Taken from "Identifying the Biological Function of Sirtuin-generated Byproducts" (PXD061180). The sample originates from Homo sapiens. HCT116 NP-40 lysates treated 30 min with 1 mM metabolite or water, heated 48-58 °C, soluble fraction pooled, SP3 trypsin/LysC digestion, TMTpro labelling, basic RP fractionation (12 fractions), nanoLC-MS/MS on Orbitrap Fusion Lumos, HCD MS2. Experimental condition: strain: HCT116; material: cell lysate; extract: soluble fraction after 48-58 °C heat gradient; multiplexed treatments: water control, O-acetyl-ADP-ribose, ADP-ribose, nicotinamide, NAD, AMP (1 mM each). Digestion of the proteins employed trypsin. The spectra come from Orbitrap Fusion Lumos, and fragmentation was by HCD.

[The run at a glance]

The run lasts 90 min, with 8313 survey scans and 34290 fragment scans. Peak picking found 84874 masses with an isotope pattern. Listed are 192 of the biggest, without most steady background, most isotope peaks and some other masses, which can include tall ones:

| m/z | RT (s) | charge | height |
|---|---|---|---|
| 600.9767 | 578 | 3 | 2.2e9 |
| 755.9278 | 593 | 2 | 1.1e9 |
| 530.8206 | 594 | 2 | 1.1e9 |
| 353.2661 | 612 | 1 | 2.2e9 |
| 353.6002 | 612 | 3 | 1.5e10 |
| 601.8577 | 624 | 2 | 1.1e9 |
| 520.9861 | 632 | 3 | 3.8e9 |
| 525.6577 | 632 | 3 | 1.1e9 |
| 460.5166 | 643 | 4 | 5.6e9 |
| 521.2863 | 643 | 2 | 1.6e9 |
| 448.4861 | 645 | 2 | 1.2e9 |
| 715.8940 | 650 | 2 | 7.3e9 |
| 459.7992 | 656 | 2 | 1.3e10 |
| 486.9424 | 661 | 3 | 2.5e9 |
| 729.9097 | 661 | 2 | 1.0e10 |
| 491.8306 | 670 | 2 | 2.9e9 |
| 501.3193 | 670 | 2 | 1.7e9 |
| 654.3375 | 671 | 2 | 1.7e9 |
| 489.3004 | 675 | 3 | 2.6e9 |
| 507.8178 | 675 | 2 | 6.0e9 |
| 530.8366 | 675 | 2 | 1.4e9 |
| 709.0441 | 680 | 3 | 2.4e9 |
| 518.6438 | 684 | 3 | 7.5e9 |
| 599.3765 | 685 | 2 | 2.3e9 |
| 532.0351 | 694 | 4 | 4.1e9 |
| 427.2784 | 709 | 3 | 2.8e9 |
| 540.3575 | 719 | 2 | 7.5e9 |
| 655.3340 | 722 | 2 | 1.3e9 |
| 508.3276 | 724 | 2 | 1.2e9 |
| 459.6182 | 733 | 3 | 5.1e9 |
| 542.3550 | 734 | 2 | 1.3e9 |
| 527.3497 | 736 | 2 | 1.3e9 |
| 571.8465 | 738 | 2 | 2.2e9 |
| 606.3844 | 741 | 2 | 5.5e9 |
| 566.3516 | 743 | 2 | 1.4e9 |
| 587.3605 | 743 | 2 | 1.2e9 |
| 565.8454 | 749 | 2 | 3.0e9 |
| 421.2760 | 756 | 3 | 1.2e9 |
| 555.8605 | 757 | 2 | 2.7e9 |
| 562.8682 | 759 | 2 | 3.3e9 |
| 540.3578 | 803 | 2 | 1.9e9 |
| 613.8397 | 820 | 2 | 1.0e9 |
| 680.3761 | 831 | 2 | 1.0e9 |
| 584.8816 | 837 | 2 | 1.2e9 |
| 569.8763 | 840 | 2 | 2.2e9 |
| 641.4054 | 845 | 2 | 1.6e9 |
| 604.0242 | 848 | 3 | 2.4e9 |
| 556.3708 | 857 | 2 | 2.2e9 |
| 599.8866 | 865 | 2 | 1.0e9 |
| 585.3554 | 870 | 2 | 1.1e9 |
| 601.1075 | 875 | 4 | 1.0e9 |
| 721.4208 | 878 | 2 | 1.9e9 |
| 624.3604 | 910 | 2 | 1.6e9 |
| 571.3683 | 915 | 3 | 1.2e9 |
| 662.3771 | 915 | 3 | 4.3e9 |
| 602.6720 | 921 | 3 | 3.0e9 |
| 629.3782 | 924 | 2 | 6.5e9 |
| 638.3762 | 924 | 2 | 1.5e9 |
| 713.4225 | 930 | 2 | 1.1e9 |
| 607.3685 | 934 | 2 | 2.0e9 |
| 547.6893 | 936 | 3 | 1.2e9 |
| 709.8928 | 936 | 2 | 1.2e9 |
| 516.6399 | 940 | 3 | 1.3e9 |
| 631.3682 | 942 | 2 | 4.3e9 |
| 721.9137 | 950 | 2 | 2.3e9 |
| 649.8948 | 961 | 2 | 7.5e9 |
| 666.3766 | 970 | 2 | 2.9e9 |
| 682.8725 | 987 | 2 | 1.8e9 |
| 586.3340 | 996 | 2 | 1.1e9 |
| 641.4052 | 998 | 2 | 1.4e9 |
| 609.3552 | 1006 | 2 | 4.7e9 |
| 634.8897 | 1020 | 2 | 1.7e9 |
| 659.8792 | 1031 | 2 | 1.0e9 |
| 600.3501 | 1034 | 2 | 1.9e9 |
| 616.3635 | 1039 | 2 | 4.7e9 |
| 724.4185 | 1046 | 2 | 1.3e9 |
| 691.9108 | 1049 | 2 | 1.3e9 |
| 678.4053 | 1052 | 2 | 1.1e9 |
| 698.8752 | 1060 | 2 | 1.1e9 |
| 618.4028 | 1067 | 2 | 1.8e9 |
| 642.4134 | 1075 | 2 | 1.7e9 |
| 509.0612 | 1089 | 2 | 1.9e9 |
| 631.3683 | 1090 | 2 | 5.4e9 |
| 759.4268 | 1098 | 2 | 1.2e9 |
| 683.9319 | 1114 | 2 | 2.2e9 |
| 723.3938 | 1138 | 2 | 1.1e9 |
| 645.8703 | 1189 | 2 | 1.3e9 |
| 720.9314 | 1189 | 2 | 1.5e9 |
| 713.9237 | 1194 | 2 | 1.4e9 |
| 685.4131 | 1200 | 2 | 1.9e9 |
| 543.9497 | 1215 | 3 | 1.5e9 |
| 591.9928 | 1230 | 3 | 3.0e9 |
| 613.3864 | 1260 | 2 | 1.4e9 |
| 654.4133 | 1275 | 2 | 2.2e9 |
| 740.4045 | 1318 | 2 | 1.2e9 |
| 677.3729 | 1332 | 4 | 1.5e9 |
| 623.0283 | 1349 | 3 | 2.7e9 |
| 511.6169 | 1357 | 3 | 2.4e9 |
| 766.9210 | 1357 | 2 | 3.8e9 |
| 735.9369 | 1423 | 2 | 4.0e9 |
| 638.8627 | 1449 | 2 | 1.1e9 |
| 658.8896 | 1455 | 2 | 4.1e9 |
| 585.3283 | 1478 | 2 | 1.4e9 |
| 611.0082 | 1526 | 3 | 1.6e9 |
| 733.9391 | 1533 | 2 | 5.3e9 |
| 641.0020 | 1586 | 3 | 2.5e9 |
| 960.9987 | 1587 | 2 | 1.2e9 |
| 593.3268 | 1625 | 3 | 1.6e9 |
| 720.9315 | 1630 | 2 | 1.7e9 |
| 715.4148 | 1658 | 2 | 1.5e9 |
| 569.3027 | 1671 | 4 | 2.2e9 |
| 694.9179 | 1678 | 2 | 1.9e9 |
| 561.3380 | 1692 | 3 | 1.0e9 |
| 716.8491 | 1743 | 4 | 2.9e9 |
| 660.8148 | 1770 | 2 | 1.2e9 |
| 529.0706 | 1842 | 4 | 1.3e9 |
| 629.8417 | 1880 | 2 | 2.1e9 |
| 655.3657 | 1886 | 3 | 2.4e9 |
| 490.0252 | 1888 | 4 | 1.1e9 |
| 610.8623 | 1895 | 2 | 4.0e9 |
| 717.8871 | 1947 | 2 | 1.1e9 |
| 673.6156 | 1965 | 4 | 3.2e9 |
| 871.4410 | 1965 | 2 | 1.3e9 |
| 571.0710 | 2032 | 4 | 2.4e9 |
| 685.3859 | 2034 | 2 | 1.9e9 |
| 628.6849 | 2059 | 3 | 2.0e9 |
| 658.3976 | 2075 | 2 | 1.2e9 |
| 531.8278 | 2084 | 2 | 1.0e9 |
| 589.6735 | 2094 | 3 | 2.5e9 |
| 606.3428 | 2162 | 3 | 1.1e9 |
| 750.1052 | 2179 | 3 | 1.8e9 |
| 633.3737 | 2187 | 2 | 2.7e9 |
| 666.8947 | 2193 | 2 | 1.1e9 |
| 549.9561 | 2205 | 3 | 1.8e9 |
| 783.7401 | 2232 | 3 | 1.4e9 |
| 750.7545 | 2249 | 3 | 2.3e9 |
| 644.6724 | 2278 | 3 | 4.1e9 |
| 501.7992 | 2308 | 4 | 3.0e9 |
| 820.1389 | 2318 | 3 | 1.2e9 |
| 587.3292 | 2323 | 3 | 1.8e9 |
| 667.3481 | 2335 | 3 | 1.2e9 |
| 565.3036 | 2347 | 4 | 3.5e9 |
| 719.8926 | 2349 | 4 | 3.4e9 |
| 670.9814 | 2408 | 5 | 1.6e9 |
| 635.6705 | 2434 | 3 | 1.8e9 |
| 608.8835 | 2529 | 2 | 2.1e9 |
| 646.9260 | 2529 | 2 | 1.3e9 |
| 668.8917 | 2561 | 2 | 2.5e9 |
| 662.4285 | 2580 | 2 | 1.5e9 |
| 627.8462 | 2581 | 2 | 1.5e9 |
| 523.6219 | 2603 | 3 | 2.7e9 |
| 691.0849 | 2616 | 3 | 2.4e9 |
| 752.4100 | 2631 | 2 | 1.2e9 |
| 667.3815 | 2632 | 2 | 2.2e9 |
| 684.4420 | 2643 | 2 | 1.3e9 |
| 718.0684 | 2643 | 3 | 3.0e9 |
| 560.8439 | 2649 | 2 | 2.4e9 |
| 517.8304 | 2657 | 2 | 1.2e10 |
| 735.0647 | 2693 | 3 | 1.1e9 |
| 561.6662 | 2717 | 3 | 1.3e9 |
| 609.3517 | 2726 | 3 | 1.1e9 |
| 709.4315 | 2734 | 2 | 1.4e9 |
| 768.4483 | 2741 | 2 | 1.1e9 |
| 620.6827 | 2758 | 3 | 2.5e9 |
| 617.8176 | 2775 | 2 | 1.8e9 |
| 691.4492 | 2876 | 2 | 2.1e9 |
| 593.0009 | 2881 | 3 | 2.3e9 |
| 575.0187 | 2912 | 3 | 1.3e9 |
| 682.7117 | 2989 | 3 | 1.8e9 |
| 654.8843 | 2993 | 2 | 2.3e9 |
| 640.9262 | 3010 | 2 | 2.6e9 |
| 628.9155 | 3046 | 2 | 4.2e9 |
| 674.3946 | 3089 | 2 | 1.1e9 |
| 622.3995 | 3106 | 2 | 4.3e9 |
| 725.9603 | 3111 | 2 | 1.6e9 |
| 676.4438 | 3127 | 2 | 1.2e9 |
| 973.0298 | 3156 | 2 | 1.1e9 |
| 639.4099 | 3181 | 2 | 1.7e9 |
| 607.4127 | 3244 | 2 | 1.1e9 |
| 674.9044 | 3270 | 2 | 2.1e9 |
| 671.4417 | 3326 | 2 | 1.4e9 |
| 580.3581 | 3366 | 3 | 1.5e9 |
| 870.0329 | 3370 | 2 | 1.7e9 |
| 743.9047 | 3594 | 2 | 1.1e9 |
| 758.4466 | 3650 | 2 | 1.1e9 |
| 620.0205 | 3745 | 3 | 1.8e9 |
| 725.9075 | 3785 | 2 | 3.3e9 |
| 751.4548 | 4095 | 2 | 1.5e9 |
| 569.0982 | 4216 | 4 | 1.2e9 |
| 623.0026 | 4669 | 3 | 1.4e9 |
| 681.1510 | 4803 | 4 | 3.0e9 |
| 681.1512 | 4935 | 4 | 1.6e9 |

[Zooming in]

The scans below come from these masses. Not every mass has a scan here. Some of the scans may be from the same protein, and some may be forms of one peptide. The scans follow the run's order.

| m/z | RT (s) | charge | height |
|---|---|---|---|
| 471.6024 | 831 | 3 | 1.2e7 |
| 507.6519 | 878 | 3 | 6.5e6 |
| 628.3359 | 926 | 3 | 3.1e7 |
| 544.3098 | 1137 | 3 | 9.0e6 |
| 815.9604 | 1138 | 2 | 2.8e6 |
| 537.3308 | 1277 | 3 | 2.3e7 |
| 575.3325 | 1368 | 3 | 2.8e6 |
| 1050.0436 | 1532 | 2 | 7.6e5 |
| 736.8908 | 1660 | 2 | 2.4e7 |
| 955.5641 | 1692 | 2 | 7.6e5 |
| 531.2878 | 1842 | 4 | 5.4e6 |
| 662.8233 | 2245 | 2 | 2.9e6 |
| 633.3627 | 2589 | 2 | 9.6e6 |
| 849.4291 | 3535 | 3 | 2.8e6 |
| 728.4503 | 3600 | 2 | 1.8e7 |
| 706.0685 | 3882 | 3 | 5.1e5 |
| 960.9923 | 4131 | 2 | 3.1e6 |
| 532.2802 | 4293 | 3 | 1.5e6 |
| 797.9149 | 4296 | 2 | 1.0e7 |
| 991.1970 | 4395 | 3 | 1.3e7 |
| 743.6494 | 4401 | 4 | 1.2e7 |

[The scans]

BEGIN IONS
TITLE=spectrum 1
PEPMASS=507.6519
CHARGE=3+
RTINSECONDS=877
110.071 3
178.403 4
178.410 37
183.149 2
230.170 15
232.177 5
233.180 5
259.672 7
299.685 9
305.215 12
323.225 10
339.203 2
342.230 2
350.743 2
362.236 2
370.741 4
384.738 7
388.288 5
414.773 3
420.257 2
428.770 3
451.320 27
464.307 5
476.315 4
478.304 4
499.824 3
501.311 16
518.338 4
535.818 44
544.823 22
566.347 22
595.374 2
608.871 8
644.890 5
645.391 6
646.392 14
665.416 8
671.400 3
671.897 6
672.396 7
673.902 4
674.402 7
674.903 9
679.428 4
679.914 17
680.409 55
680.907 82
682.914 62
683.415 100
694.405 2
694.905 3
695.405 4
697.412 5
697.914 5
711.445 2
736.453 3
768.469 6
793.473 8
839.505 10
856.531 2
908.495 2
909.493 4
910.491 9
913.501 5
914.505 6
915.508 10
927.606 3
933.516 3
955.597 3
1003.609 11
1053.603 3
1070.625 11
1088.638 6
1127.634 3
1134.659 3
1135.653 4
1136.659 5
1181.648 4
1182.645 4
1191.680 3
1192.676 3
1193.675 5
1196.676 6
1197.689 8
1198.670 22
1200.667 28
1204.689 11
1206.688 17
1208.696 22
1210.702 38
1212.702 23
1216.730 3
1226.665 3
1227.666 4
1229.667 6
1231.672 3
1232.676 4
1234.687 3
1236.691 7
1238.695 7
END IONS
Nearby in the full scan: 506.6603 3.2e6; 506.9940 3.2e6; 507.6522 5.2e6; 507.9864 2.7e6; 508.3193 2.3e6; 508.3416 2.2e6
First choice: [TMTpro]-GRPLGAVDK[TMTpro] (confidence 0.99)
Peak assignments: 259.672: b2^2; 299.685: b3-NH3^2; 305.215: cleaved tag; 339.203: internal PLGA; 362.236: b1; 384.738: b5-NH3^2; 420.257: b6-NH3^2; 428.770: b6^2; 451.320: y1; 478.304: b7^2; 501.311: b2-NH3; 518.338: b2; 535.818: b8^2; 566.347: y2; 665.416: y3; 711.445: b4-NH3; 736.453: y4; 768.469: b5-NH3; 793.473: y5; 839.505: b6-NH3; 856.531: b6; 927.606: a7; 955.597: b7; 1003.609: y7; 1053.603: b8-NH3; 1070.625: b8

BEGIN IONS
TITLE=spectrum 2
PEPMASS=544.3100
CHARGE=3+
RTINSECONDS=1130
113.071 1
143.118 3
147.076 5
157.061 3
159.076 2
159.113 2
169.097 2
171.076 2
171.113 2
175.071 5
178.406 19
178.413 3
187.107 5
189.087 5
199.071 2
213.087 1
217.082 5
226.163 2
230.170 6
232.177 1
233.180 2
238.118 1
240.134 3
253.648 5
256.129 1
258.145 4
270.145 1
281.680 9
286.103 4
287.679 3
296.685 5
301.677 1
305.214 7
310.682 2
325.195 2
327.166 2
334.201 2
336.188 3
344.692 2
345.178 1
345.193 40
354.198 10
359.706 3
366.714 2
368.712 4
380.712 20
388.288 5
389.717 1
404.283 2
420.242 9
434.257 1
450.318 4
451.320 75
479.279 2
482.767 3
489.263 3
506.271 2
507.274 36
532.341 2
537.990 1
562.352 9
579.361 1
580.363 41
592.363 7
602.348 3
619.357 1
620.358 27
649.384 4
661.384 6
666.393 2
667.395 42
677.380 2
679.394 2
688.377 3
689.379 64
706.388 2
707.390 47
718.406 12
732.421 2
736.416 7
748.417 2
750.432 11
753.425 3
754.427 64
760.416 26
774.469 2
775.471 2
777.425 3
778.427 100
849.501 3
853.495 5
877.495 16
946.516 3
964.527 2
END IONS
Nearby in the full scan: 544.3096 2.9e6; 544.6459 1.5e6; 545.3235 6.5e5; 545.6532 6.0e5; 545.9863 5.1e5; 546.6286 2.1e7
First choice: [TMTpro]-DSISAVSSEK[TMTpro] (confidence 0.99)
Peak assignments: 143.118: internal AV-CO; 147.076: internal SS-CO; 157.061: internal SS-H2O; 159.076: internal SA; 159.113: internal VS-CO; 169.097: internal VS-H2O; 171.113: internal AV; 175.071: internal SS; 187.107: internal VS; 189.087: internal SE-CO; 199.071: internal SE-H2O; 217.082: internal SE; 226.163: y1^2; 240.134: internal SAV-H2O; 258.145: internal SAV; 281.680: y2-H2O^2; 305.214: cleaved tag; 325.195: y3-H2O^2; 334.201: y3^2; 345.178: internal SAVS; 368.712: y4-H2O^2; 420.242: b1; 451.320: y1; 479.279: a2; 489.263: b2-H2O; 507.274: b2; 562.352: y2-H2O; 580.363: y2; 592.363: a3; 602.348: b3-H2O; 620.358: b3; 649.384: y3-H2O; 667.395: y3; 679.394: a4; 689.379: b4-H2O; 707.390: b4; 736.416: y4-H2O; 750.432: a5; 754.427: y4; 760.416: b5-H2O; 778.427: b5; 849.501: a6; 853.495: y5; 877.495: b6; 946.516: b7-H2O; 964.527: b7

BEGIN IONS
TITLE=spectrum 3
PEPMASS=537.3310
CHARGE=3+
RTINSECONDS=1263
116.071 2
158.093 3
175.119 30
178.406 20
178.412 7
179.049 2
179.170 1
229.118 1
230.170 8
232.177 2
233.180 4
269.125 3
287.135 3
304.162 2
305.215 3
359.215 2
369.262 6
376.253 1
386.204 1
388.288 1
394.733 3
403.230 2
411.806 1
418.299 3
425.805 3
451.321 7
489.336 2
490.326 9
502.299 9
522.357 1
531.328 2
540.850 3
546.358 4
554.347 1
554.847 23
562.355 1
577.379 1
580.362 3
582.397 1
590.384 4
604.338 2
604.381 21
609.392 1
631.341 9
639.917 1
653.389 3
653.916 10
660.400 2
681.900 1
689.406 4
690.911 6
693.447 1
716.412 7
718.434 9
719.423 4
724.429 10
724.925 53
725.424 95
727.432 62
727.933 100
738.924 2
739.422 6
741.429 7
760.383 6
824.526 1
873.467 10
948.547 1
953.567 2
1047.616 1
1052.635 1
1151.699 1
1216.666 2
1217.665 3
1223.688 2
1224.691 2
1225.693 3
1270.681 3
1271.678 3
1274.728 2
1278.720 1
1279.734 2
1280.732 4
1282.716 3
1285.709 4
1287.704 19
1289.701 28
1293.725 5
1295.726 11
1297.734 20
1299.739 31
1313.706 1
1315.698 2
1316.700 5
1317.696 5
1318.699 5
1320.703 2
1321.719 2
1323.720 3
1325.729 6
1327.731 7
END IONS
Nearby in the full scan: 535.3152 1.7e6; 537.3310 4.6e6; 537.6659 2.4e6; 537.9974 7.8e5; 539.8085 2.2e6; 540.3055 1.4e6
First choice: [TMTpro]-K[TMTpro]IEEVVER (confidence 0.99)
Peak assignments: 158.093: y1-NH3; 175.119: y1; 287.135: y2-NH3; 304.162: y2; 305.215: cleaved tag; 369.262: b1^2; 386.204: y3-NH3; 403.230: y3; 425.805: b2^2; 490.326: b3^2; 502.299: y4; 531.328: prec-H2O^3; 554.847: b4^2; 604.381: b5^2; 631.341: y5; 653.916: b6^2; 718.434: b7^2; 760.383: y6; 873.467: y7

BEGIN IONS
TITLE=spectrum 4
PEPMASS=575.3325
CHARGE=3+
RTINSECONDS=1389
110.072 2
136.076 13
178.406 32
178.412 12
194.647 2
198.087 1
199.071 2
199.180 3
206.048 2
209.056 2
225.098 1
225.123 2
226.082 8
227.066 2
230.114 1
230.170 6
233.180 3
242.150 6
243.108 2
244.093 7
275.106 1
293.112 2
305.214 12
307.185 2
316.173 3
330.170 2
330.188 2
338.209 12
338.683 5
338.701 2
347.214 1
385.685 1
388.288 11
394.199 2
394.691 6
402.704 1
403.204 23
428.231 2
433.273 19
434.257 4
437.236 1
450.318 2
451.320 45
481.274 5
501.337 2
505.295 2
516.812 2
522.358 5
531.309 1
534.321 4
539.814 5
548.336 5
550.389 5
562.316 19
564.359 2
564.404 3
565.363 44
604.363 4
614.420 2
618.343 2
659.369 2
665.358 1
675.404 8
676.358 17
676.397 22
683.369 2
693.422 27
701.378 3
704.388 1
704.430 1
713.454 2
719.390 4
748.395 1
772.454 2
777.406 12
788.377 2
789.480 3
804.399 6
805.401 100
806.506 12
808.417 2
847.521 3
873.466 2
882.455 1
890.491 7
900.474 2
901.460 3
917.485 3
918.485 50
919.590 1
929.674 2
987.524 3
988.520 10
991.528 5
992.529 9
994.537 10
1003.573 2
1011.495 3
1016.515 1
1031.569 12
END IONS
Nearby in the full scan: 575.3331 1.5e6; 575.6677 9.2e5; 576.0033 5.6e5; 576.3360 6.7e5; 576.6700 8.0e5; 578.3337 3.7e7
First choice: [TMTpro]-QENELLQNK[TMTpro] (confidence 0.99)
Peak assignments: 226.082: internal EN-H2O; 242.150: internal LQ; 243.108: internal QN; 244.093: internal EN; 305.214: cleaved tag; 338.701: y3-NH3^2; 347.214: y3^2; 433.273: b1; 451.320: y1; 534.321: a2; 548.336: y2-NH3; 562.316: b2; 565.363: y2; 676.358: b3; 676.397: y3-NH3; 693.422: y3; 777.406: a4; 788.377: b4-NH3; 789.480: y4-NH3; 805.401: b4; 806.506: y4; 890.491: a5; 900.474: b5-H2O; 901.460: b5-NH3; 918.485: b5; 919.590: y5; 1003.573: a6; 1031.569: b6

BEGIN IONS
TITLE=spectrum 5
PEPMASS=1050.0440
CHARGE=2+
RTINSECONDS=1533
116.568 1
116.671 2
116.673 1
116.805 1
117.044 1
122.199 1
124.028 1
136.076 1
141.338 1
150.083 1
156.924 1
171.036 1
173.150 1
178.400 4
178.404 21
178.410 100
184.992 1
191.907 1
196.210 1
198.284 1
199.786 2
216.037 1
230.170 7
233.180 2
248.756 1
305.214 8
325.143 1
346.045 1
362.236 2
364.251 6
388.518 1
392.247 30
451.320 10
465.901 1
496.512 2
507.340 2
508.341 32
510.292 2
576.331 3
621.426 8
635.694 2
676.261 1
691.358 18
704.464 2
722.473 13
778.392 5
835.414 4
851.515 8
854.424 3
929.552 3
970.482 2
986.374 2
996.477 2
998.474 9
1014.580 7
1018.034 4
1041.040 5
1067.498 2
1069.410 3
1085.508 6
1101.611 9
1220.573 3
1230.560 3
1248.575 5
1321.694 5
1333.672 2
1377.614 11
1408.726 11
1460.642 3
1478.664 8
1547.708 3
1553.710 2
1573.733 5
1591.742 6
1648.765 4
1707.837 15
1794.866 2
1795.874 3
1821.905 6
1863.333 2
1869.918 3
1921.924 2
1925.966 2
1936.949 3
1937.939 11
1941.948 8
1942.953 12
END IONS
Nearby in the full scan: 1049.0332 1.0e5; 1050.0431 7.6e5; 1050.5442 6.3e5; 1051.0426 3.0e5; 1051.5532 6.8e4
First choice: [TMTpro]-SPSDSGYSYETIGK[TMTpro] (confidence 0.99)
Peak assignments: 136.076: Imm-Y; 305.214: cleaved tag; 364.251: a1; 392.247: b1; 451.320: y1; 508.341: y2; 576.331: b3; 621.426: y3; 691.358: b4; 704.464: y4-H2O; 722.473: y4; 778.392: b5; 835.414: b6; 851.515: y5; 854.424: y13^2; 970.482: a7; 998.474: b7; 1014.580: y6; 1041.040: prec-H2O^2; 1067.498: b8-H2O; 1085.508: b8; 1101.611: y7; 1220.573: a9; 1230.560: b9-H2O; 1248.575: b9; 1321.694: y9; 1377.614: b10; 1408.726: y10; 1460.642: b11-H2O; 1478.664: b11; 1573.733: b12-H2O; 1591.742: b12; 1648.765: b13; 1707.837: y13

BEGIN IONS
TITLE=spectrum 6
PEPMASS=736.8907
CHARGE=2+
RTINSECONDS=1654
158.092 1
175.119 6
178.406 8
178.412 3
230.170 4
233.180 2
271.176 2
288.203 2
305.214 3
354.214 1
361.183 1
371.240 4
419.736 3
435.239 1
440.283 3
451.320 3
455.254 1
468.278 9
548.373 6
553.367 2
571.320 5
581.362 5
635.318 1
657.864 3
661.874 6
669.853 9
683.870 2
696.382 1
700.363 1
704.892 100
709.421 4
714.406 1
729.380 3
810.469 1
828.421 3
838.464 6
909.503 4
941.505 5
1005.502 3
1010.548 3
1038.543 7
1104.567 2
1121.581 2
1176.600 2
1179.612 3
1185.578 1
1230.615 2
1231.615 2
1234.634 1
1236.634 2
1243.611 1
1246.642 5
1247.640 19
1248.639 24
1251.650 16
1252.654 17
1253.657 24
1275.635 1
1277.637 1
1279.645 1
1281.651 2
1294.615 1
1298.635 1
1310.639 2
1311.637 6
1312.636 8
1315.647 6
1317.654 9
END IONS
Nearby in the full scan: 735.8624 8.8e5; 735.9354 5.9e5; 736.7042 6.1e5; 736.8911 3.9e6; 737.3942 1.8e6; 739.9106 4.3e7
First choice: [TMTpro]-YIQEAEM[Oxidation]LR (confidence 0.90)
Peak assignments: 158.092: y1-NH3; 175.119: y1; 271.176: y2-NH3; 288.203: y2; 305.214: cleaved tag; 371.240: y3-CH4SO; 435.239: y3; 440.283: a1; 468.278: b1; 553.367: a2; 571.320: y5-CH4SO; 581.362: b2; 635.318: y5; 700.363: y6-CH4SO; 704.892: prec-CH4SO^2; 709.421: b3; 810.469: a4; 828.421: y7-CH4SO; 838.464: b4; 909.503: b5; 941.505: y8-CH4SO; 1005.502: y8; 1010.548: a6; 1038.543: b6; 1121.581: b7-CH4SO; 1185.578: b7

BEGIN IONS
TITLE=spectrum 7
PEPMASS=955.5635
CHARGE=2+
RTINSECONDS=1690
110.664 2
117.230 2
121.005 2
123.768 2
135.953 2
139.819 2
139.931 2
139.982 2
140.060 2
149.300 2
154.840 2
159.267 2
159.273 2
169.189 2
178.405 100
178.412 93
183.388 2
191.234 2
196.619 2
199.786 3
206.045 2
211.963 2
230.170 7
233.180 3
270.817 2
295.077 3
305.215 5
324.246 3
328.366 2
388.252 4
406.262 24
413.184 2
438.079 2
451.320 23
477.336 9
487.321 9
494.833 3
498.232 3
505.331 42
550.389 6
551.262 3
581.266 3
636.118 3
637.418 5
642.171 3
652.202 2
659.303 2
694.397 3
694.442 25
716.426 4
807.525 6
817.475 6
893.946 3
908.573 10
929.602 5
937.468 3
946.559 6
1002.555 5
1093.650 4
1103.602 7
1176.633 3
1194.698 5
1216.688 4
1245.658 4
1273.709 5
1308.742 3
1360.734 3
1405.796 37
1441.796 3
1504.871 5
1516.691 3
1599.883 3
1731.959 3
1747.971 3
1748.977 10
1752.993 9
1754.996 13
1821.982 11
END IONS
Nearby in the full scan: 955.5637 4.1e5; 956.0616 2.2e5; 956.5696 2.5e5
First choice: [TMTpro]-TVPNTGQTIGSVK[TMTpro] (confidence 0.99)
Peak assignments: 305.215: cleaved tag; 406.262: b1; 451.320: y1; 477.336: a2; 487.321: b2-H2O; 498.232: internal PNTGQ; 505.331: b2; 550.389: y2; 637.418: y3; 694.397: y11-H2O^2; 694.442: y4; 716.426: b4; 807.525: y5; 817.475: b5; 908.573: y6; 946.559: prec-H2O^2; 1002.555: b7; 1093.650: y8; 1103.602: b8; 1194.698: y9; 1216.688: b9; 1273.709: b10; 1308.742: y10; 1360.734: b11; 1405.796: y11; 1441.796: b12-H2O; 1504.871: y12

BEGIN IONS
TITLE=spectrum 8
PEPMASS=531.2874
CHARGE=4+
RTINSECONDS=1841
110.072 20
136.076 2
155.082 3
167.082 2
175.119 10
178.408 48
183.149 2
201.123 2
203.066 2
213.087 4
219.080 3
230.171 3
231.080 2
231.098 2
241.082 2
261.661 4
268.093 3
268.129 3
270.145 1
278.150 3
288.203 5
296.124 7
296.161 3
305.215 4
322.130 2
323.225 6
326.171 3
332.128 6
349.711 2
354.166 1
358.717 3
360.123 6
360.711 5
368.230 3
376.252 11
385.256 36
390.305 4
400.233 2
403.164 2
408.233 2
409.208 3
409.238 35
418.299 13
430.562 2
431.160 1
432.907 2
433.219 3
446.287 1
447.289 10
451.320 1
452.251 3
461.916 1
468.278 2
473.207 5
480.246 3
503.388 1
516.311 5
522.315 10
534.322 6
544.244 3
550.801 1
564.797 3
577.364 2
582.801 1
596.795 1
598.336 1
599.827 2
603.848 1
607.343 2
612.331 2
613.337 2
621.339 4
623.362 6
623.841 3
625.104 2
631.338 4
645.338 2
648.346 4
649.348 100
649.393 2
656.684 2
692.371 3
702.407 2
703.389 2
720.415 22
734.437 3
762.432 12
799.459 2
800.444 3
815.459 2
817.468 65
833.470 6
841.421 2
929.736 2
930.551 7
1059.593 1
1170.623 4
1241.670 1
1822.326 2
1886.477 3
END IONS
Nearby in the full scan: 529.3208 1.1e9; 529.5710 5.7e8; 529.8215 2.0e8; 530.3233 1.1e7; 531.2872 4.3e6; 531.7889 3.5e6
First choice: [TMTpro]-AASDIAM[Oxidation]T[Dehydrated]ELPPTHPIR (confidence 0.85)
Peak assignments: 110.072: Imm-H; 175.119: y1; 203.066: internal SD; 213.087: internal T[Dehydrated]E; 219.080: internal AM[Oxidation]; 231.080: internal M[Oxidation]T[Dehydrated]; 261.661: y4^2; 278.150: internal PPT-H2O; 288.203: y2; 296.161: internal PPT; 305.215: cleaved tag; 326.171: internal T[Dehydrated]EL; 360.123: internal M[Oxidation]T[Dehydrated]E; 360.711: y6^2; 368.230: y3-NH3; 376.252: b1; 385.256: y3; 400.233: y7-H2O^2; 409.238: y7^2; 430.562: y11^3; 431.160: internal AM[Oxidation]T[Dehydrated]E; 433.219: internal PPTH; 447.289: b2; 473.207: internal M[Oxidation]T[Dehydrated]EL; 516.311: b3-H2O; 522.315: y4; 534.322: b3; 613.337: y11-CH4SO^2; 623.362: y5; 631.338: b4-H2O; 645.338: y11^2; 649.348: b4; 702.407: y6-H2O; 703.389: y6-NH3; 720.415: y6; 734.437: a5; 762.432: b5; 799.459: y7-H2O; 800.444: y7-NH3; 815.459: b6-H2O; 817.468: y7; 833.470: b6; 930.551: y8; 1059.593: y9; 1241.670: b10-CH4SO

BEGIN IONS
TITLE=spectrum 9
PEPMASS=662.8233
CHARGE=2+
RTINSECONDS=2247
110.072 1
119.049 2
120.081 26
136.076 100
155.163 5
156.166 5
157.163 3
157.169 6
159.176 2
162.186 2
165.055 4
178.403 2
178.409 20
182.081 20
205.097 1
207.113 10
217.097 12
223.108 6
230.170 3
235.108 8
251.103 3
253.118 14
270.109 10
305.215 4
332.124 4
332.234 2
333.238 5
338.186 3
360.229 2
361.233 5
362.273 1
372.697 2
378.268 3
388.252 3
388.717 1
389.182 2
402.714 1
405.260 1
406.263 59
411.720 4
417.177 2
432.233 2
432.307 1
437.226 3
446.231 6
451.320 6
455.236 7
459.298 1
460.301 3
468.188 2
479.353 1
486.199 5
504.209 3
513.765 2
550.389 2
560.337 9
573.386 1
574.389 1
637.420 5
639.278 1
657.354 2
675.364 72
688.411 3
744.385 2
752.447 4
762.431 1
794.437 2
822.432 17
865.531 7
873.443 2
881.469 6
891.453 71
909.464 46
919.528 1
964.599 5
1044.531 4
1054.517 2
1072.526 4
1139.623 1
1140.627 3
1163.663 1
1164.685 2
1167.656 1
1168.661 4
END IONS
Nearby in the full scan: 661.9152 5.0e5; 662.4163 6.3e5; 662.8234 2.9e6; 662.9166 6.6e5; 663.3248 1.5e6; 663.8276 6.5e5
First choice: [TMTpro]-TPGDFSYAY (confidence 0.99)
Peak assignments: 120.081: Imm-F; 136.076: Imm-Y; 182.081: y1; 223.108: internal SY-CO; 235.108: y2-H2O; 251.103: internal SY; 253.118: y2; 270.109: internal PGD; 305.215: cleaved tag; 378.268: a1; 406.263: b1; 417.177: internal PGDF; 504.209: internal PGDFS; 560.337: b3; 657.354: b4-H2O; 675.364: b4; 794.437: a5; 822.432: b5; 881.469: a6; 891.453: b6-H2O; 909.464: b6; 1044.531: a7; 1054.517: b7-H2O; 1072.526: b7

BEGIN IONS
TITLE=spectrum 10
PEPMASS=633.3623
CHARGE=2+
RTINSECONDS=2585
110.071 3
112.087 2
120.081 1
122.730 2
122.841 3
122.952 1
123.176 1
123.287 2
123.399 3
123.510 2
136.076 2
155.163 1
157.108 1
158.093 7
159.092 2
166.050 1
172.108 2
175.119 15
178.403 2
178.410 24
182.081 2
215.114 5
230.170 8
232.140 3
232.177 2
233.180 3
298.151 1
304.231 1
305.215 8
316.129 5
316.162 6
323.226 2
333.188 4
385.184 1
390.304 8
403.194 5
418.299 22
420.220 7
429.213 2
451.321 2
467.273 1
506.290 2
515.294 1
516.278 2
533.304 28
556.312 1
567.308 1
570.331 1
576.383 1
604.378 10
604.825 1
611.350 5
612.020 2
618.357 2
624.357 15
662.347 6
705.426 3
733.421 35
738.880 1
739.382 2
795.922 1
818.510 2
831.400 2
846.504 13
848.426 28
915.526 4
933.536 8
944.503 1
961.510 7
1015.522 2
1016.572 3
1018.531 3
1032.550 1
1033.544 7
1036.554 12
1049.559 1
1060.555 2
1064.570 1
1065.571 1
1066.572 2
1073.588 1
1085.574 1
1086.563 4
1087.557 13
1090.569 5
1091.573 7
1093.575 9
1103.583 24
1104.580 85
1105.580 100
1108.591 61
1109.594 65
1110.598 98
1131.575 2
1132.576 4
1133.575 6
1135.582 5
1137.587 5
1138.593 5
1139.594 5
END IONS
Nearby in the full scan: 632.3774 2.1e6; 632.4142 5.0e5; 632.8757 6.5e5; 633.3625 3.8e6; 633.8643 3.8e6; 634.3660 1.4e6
First choice: [TMTpro]-LWEISTGR (confidence 0.99)
Peak assignments: 112.087: Imm-R-NH3; 157.108: y1-H2O; 158.093: y1-NH3; 159.092: Imm-W; 175.119: y1; 215.114: y2-NH3; 232.140: y2; 305.215: cleaved tag; 316.162: y3-NH3; 333.188: y3; 390.304: a1; 403.194: y4-NH3; 418.299: b1; 420.220: y4; 429.213: internal WEI; 515.294: y5-H2O; 516.278: y5-NH3; 533.304: y5; 576.383: a2; 604.378: b2; 624.357: prec-H2O^2; 662.347: y6; 705.426: a3; 733.421: b3; 818.510: a4; 831.400: y7-NH3; 846.504: b4; 848.426: y7; 915.526: b5-H2O; 933.536: b5; 1016.572: b6-H2O; 1073.588: b7-H2O

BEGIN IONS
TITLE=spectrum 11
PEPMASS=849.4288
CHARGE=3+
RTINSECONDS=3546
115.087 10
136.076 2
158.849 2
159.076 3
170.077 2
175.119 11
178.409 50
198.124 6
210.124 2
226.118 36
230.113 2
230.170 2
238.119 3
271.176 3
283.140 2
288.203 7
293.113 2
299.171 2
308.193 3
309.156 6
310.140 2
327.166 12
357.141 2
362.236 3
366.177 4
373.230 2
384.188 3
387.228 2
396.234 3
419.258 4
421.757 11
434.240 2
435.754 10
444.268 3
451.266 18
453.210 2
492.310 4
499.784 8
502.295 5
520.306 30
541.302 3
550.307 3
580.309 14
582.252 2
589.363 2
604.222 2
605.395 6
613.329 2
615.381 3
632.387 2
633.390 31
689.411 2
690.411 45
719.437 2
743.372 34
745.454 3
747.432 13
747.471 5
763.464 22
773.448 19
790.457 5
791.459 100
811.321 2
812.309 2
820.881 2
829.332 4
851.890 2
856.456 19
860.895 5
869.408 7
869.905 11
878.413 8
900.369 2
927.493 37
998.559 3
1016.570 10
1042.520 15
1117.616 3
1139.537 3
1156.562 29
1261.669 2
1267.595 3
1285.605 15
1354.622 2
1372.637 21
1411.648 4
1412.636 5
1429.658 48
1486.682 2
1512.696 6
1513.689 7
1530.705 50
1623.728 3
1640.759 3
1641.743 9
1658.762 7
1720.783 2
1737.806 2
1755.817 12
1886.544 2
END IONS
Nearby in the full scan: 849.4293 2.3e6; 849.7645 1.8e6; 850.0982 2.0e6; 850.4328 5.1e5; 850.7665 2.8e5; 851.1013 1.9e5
First choice: [TMTpro]-GGTLGTPQTGSENDALYEYLR (confidence 0.99)
Peak assignments: 136.076: Imm-Y; 159.076: internal GT; 175.119: y1; 198.124: internal PQ-CO; 226.118: internal PQ; 230.113: internal QT; 271.176: y2-NH3; 288.203: y2; 293.113: internal YE; 309.156: internal TPQ-H2O; 327.166: internal TPQ; 362.236: b1; 384.188: internal GTPQ; 419.258: b2; 434.240: y3-NH3; 451.266: y3; 492.310: a3; 502.295: b3-H2O; 520.306: b3; 580.309: y4; 605.395: a4; 615.381: b4-H2O; 633.390: b4; 690.411: b5; 743.372: y5; 763.464: a6; 773.448: b6-H2O; 791.459: b6; 820.881: y14-H2O^2; 856.456: y6; 869.408: y15-H2O^2; 869.905: y15-NH3^2; 878.413: y15^2; 927.493: y7; 998.559: b8-H2O; 1016.570: b8; 1042.520: y8; 1117.616: b9; 1139.537: y9-NH3; 1156.562: y9; 1261.669: b11; 1267.595: y10-H2O; 1285.605: y10; 1354.622: y11-H2O; 1372.637: y11; 1411.648: y12-H2O; 1412.636: y12-NH3; 1429.658: y12; 1512.696: y13-H2O; 1513.689: y13-NH3; 1530.705: y13; 1640.759: y14-H2O; 1641.743: y14-NH3; 1658.762: y14; 1737.806: y15-H2O; 1755.817: y15

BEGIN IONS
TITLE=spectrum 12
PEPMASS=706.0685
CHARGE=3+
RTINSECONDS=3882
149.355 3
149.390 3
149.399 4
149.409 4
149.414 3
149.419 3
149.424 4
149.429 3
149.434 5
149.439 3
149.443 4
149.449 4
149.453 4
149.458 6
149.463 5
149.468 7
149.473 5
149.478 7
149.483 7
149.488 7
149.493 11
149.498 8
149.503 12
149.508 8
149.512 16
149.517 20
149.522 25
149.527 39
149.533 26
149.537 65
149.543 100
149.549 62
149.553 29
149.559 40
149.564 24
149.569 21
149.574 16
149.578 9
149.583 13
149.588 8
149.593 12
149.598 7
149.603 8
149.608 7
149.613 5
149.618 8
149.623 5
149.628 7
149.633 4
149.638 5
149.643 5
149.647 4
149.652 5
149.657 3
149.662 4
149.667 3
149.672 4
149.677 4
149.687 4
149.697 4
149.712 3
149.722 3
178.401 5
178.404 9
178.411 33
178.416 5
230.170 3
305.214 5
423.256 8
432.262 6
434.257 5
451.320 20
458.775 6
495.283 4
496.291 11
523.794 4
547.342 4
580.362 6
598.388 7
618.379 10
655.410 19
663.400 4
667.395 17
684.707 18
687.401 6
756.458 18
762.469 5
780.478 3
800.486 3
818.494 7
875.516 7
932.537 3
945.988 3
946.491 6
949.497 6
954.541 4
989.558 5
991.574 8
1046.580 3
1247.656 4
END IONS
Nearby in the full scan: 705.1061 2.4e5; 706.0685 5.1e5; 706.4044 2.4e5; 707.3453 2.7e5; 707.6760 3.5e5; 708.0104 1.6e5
First choice: [TMTpro]-ELASLGGGGSGGLTGFK[TMTpro] (confidence 0.90)
Peak assignments: 305.214: cleaved tag; 434.257: b1; 451.320: y1; 547.342: b2; 598.388: y2; 618.379: b3; 655.410: y3; 687.401: b4-H2O; 756.458: y4; 800.486: b5-H2O; 818.494: b5; 875.516: b6; 932.537: b7; 989.558: b8; 1046.580: b9; 1247.656: b12

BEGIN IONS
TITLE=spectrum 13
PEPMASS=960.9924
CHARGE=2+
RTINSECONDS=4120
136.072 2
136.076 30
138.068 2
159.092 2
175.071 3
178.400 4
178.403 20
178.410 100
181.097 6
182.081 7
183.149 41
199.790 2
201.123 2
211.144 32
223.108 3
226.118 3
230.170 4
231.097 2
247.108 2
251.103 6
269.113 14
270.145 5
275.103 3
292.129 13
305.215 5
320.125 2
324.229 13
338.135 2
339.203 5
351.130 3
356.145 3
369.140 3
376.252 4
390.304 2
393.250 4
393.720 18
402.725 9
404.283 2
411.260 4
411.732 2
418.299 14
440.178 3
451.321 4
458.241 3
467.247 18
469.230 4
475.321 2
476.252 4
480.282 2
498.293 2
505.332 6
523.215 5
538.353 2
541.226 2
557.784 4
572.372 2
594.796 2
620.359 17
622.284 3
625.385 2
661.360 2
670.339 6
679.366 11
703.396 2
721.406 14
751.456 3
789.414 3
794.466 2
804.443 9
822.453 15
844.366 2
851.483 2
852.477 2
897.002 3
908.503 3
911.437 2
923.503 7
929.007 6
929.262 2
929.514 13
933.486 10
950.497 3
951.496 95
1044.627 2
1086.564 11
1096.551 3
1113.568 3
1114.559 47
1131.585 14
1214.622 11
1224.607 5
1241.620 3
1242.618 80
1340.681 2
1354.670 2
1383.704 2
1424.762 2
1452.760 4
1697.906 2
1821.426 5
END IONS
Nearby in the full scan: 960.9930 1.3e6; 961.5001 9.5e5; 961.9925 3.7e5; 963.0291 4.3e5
First choice: [TMTpro]-LSDTTEYQPILSSY (confidence 0.99)
Peak assignments: 136.076: Imm-Y; 175.071: internal SS; 182.081: y1; 183.149: internal PI-CO; 201.123: internal LS; 211.144: internal PI; 226.118: internal QP; 231.097: internal TE; 251.103: y2-H2O; 269.113: y2; 292.129: internal YQ; 305.215: cleaved tag; 324.229: internal PIL; 338.135: y3-H2O; 339.203: internal QPI; 356.145: y3; 390.304: a1; 411.260: internal PILS; 418.299: b1; 469.230: y4; 498.293: internal PILSS; 505.332: b2; 620.359: b3; 661.360: y6-H2O; 679.366: y6; 703.396: b4-H2O; 721.406: b4; 789.414: y7-H2O; 804.443: b5-H2O; 822.453: b5; 923.503: a6; 933.486: b6-H2O; 951.496: b6; 1086.564: a7; 1096.551: b7-H2O; 1114.559: b7; 1214.622: a8; 1224.607: b8-H2O; 1242.618: b8; 1424.762: a10; 1452.760: b10

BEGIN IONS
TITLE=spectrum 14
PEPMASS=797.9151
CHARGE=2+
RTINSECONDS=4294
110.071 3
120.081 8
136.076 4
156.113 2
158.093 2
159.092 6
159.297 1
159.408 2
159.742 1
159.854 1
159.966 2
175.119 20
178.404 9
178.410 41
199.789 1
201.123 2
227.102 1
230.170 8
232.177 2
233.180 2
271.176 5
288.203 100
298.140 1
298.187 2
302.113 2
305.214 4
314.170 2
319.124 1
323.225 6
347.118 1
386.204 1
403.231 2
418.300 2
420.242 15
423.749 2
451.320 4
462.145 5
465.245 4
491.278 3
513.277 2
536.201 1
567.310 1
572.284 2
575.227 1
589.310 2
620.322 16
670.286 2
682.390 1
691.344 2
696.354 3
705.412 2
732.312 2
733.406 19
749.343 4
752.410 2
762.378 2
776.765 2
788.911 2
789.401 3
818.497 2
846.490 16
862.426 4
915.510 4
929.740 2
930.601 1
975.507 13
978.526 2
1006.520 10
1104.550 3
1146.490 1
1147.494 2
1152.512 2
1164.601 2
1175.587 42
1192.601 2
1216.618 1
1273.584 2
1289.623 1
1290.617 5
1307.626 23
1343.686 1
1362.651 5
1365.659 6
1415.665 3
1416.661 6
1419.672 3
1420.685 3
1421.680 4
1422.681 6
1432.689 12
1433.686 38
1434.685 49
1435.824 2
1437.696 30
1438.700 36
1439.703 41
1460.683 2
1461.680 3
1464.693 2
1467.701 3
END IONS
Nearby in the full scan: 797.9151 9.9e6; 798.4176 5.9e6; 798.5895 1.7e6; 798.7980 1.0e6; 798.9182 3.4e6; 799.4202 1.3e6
First choice: [TMTpro]-DAELLC[Carbamidomethyl]WDLR (confidence 0.99)
Peak assignments: 158.093: y1-NH3; 159.092: Imm-W; 175.119: y1; 271.176: y2-NH3; 288.203: y2; 302.113: internal WD; 305.214: cleaved tag; 314.170: internal AEL; 319.124: internal C[Carbamidomethyl]W-CO; 347.118: internal C[Carbamidomethyl]W; 386.204: y3-NH3; 403.231: y3; 420.242: b1; 462.145: internal C[Carbamidomethyl]WD; 491.278: b2; 572.284: y4-NH3; 575.227: internal LC[Carbamidomethyl]WD; 589.310: y4; 620.322: b3; 705.412: a4; 732.312: y5-NH3; 733.406: b4; 749.343: y5; 788.911: prec-H2O^2; 789.401: prec-NH3^2; 818.497: a5; 846.490: b5; 862.426: y6; 975.507: y7; 978.526: a6; 1006.520: b6; 1104.550: y8; 1164.601: a7; 1175.587: y9; 1192.601: b7; 1289.623: b8-H2O; 1307.626: b8

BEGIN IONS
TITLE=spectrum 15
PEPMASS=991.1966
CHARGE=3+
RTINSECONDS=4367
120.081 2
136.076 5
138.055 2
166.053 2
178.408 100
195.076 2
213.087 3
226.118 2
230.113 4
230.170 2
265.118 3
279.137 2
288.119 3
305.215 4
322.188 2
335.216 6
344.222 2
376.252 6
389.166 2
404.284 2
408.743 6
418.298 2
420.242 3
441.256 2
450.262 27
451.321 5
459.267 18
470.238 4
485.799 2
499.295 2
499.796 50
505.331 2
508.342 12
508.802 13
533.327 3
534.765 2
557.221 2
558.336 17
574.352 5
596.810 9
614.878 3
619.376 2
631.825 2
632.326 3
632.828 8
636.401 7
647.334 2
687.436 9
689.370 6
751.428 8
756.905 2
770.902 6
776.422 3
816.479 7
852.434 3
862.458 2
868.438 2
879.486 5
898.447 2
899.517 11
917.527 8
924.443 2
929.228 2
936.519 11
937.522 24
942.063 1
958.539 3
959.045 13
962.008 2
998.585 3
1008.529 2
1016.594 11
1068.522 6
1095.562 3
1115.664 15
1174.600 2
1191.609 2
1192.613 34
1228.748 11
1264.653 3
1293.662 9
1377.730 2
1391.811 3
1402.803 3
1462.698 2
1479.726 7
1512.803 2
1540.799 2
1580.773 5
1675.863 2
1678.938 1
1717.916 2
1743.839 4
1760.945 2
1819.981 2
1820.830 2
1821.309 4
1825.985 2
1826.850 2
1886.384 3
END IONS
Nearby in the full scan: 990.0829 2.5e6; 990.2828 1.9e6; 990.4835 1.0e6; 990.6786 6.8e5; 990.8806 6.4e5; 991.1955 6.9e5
First choice: [TMTpro]-APTIETVVLYTGETPSEQDQGK[TMTpro] (confidence 0.99)
Peak assignments: 136.076: Imm-Y; 288.119: internal TGE; 305.215: cleaved tag; 376.252: b1; 389.166: internal TGET; 451.321: y1; 508.342: y2; 557.221: internal PSEQD; 574.352: b3; 596.810: y8^2; 619.376: y3-NH3; 636.401: y3; 647.334: y9^2; 687.436: b4; 751.428: y4; 816.479: b5; 862.458: y5-NH3; 879.486: y5; 899.517: b6-H2O; 917.527: b6; 998.585: b7-H2O; 1008.529: y6; 1016.594: b7; 1095.562: y7; 1115.664: b8; 1174.600: y8-H2O; 1192.613: y8; 1228.748: b9; 1293.662: y9; 1391.811: b10; 1462.698: y11-NH3; 1479.726: y11; 1580.773: y12; 1678.938: b13; 1743.839: y13

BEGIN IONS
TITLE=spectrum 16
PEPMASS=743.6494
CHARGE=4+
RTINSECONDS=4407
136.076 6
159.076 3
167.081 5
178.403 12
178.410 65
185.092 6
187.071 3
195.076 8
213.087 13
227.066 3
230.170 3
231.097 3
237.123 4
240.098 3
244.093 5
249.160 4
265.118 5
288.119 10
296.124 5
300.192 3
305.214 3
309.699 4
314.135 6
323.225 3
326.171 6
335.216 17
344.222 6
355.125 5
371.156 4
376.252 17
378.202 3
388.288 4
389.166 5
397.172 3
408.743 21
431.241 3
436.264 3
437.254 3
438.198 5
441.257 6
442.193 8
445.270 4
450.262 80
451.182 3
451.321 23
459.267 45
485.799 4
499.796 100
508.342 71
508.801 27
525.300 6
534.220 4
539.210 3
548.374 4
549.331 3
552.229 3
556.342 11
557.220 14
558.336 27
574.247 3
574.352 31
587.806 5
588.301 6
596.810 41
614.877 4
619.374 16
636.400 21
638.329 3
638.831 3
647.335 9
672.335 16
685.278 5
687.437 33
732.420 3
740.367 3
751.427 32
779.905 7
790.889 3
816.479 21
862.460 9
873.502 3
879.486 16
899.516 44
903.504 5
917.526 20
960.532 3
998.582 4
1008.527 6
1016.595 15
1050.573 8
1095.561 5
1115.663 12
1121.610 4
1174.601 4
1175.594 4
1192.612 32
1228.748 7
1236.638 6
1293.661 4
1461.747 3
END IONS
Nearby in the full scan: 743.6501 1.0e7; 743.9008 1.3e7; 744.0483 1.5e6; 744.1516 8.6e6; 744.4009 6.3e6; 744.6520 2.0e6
Same neutral mass as scan 15, in a different charge state. Recurring here: scan 15's y4, y5, y6, y7, y8, y8^2, y9 and y9^2.
First choice: [TMTpro]-APTIETVVLYTGETPSEQDQGK[TMTpro] (confidence 0.99)
Peak assignments: 136.076: Imm-Y; 159.076: internal TG; 167.081: internal PS-H2O; 185.092: internal PS; 187.071: internal GE; 213.087: internal ET-H2O; 231.097: internal ET; 237.123: internal YT-CO; 244.093: internal QD; 265.118: internal YT; 288.119: internal TGE; 296.124: internal PSE-H2O; 300.192: internal TVV; 305.214: cleaved tag; 314.135: internal PSE; 376.252: b1; 378.202: internal LYT; 389.166: internal TGET; 431.241: y5-H2O^2; 442.193: internal PSEQ; 451.182: internal YTGE; 451.321: y1; 508.342: y2; 556.342: b3-H2O; 557.220: internal PSEQD; 574.352: b3; 587.806: y8-H2O^2; 588.301: y8-NH3^2; 596.810: y8^2; 619.374: y3-NH3; 636.400: y3; 638.329: y9-H2O^2; 638.831: y9-H2O^2 13C; 647.335: y9^2; 685.278: internal PSEQDQ; 687.437: b4; 740.367: y11^2; 751.427: y4; 790.889: y12^2; 816.479: b5; 862.460: y5-NH3; 879.486: y5; 899.516: b6-H2O; 917.526: b6; 998.582: b7-H2O; 1008.527: y6; 1016.595: b7; 1095.561: y7; 1115.663: b8; 1174.601: y8-H2O; 1175.594: y8-NH3; 1192.612: y8; 1228.748: b9; 1293.661: y9

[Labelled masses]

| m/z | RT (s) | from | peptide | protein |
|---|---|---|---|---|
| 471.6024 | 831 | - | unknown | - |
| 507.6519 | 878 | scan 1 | [TMTpro]-GRPLGAVDK[TMTpro] | SIX4 |
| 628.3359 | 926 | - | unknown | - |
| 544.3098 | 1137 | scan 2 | [TMTpro]-DSISAVSSEK[TMTpro] | MAP1B |
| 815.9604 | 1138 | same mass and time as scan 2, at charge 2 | [TMTpro]-DSISAVSSEK[TMTpro] | MAP1B |
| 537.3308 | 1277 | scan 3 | [TMTpro]-K[TMTpro]IEEVVER | ALDH1B1 |
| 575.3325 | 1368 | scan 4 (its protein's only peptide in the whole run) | [TMTpro]-QENELLQNK[TMTpro] | MACO1 (rests on one peptide) |
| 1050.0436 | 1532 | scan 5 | [TMTpro]-SPSDSGYSYETIGK[TMTpro] | MAP1B |
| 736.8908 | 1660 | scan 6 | [TMTpro]-YIQEAEM[Oxidation]LR | CSTF1 |
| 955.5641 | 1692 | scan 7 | [TMTpro]-TVPNTGQTIGSVK[TMTpro] | SIX4 |
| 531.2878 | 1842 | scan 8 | [TMTpro]-AASDIAM[Oxidation]T[Dehydrated]ELPPTHPIR | YWHAE |
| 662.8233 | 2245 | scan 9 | [TMTpro]-TPGDFSYAY | MAP1B |
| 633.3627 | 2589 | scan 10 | [TMTpro]-LWEISTGR | CSTF1 |
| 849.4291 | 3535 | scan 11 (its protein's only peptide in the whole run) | [TMTpro]-GGTLGTPQTGSENDALYEYLR | CLEC3B (rests on one peptide) |
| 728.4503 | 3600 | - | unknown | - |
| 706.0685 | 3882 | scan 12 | [TMTpro]-ELASLGGGGSGGLTGFK[TMTpro] | RPRD2 |
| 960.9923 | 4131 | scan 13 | [TMTpro]-LSDTTEYQPILSSY | RPRD2 |
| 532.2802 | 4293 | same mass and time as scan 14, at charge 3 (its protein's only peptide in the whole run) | [TMTpro]-DAELLC[Carbamidomethyl]WDLR | WRAP53 (rests on one peptide) |
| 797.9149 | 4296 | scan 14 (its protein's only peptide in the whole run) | [TMTpro]-DAELLC[Carbamidomethyl]WDLR | WRAP53 (rests on one peptide) |
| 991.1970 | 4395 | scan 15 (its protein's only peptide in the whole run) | [TMTpro]-APTIETVVLYTGETPSEQDQGK[TMTpro] | MRPL32 (rests on one peptide) |
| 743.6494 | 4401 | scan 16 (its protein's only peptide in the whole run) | [TMTpro]-APTIETVVLYTGETPSEQDQGK[TMTpro] | MRPL32 (rests on one peptide) |

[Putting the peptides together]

- Scans 1 and 7: 2 peptides of Homeobox protein SIX4 (SIX4, Q9UIU6). These scans cover residues 199-207 and 556-568 of its 781 residues.
- Scans 2, 5 and 9: 3 peptides of Microtubule-associated protein 1B (MAP1B, P46821). These scans cover residues 1241-1250, 1864-1872 and 1915-1928 of its 2468 residues.
- Scans 6 and 10: 2 peptides of Cleavage stimulation factor subunit 1 (CSTF1, Q05048). These scans cover residues 213-221 and 332-339 of its 431 residues.
- Scans 12 and 13: 2 peptides of Regulation of nuclear pre-mRNA domain-containing protein 2 (RPRD2, Q5VT52). These scans cover residues 863-876 and 1147-1163 of its 1461 residues.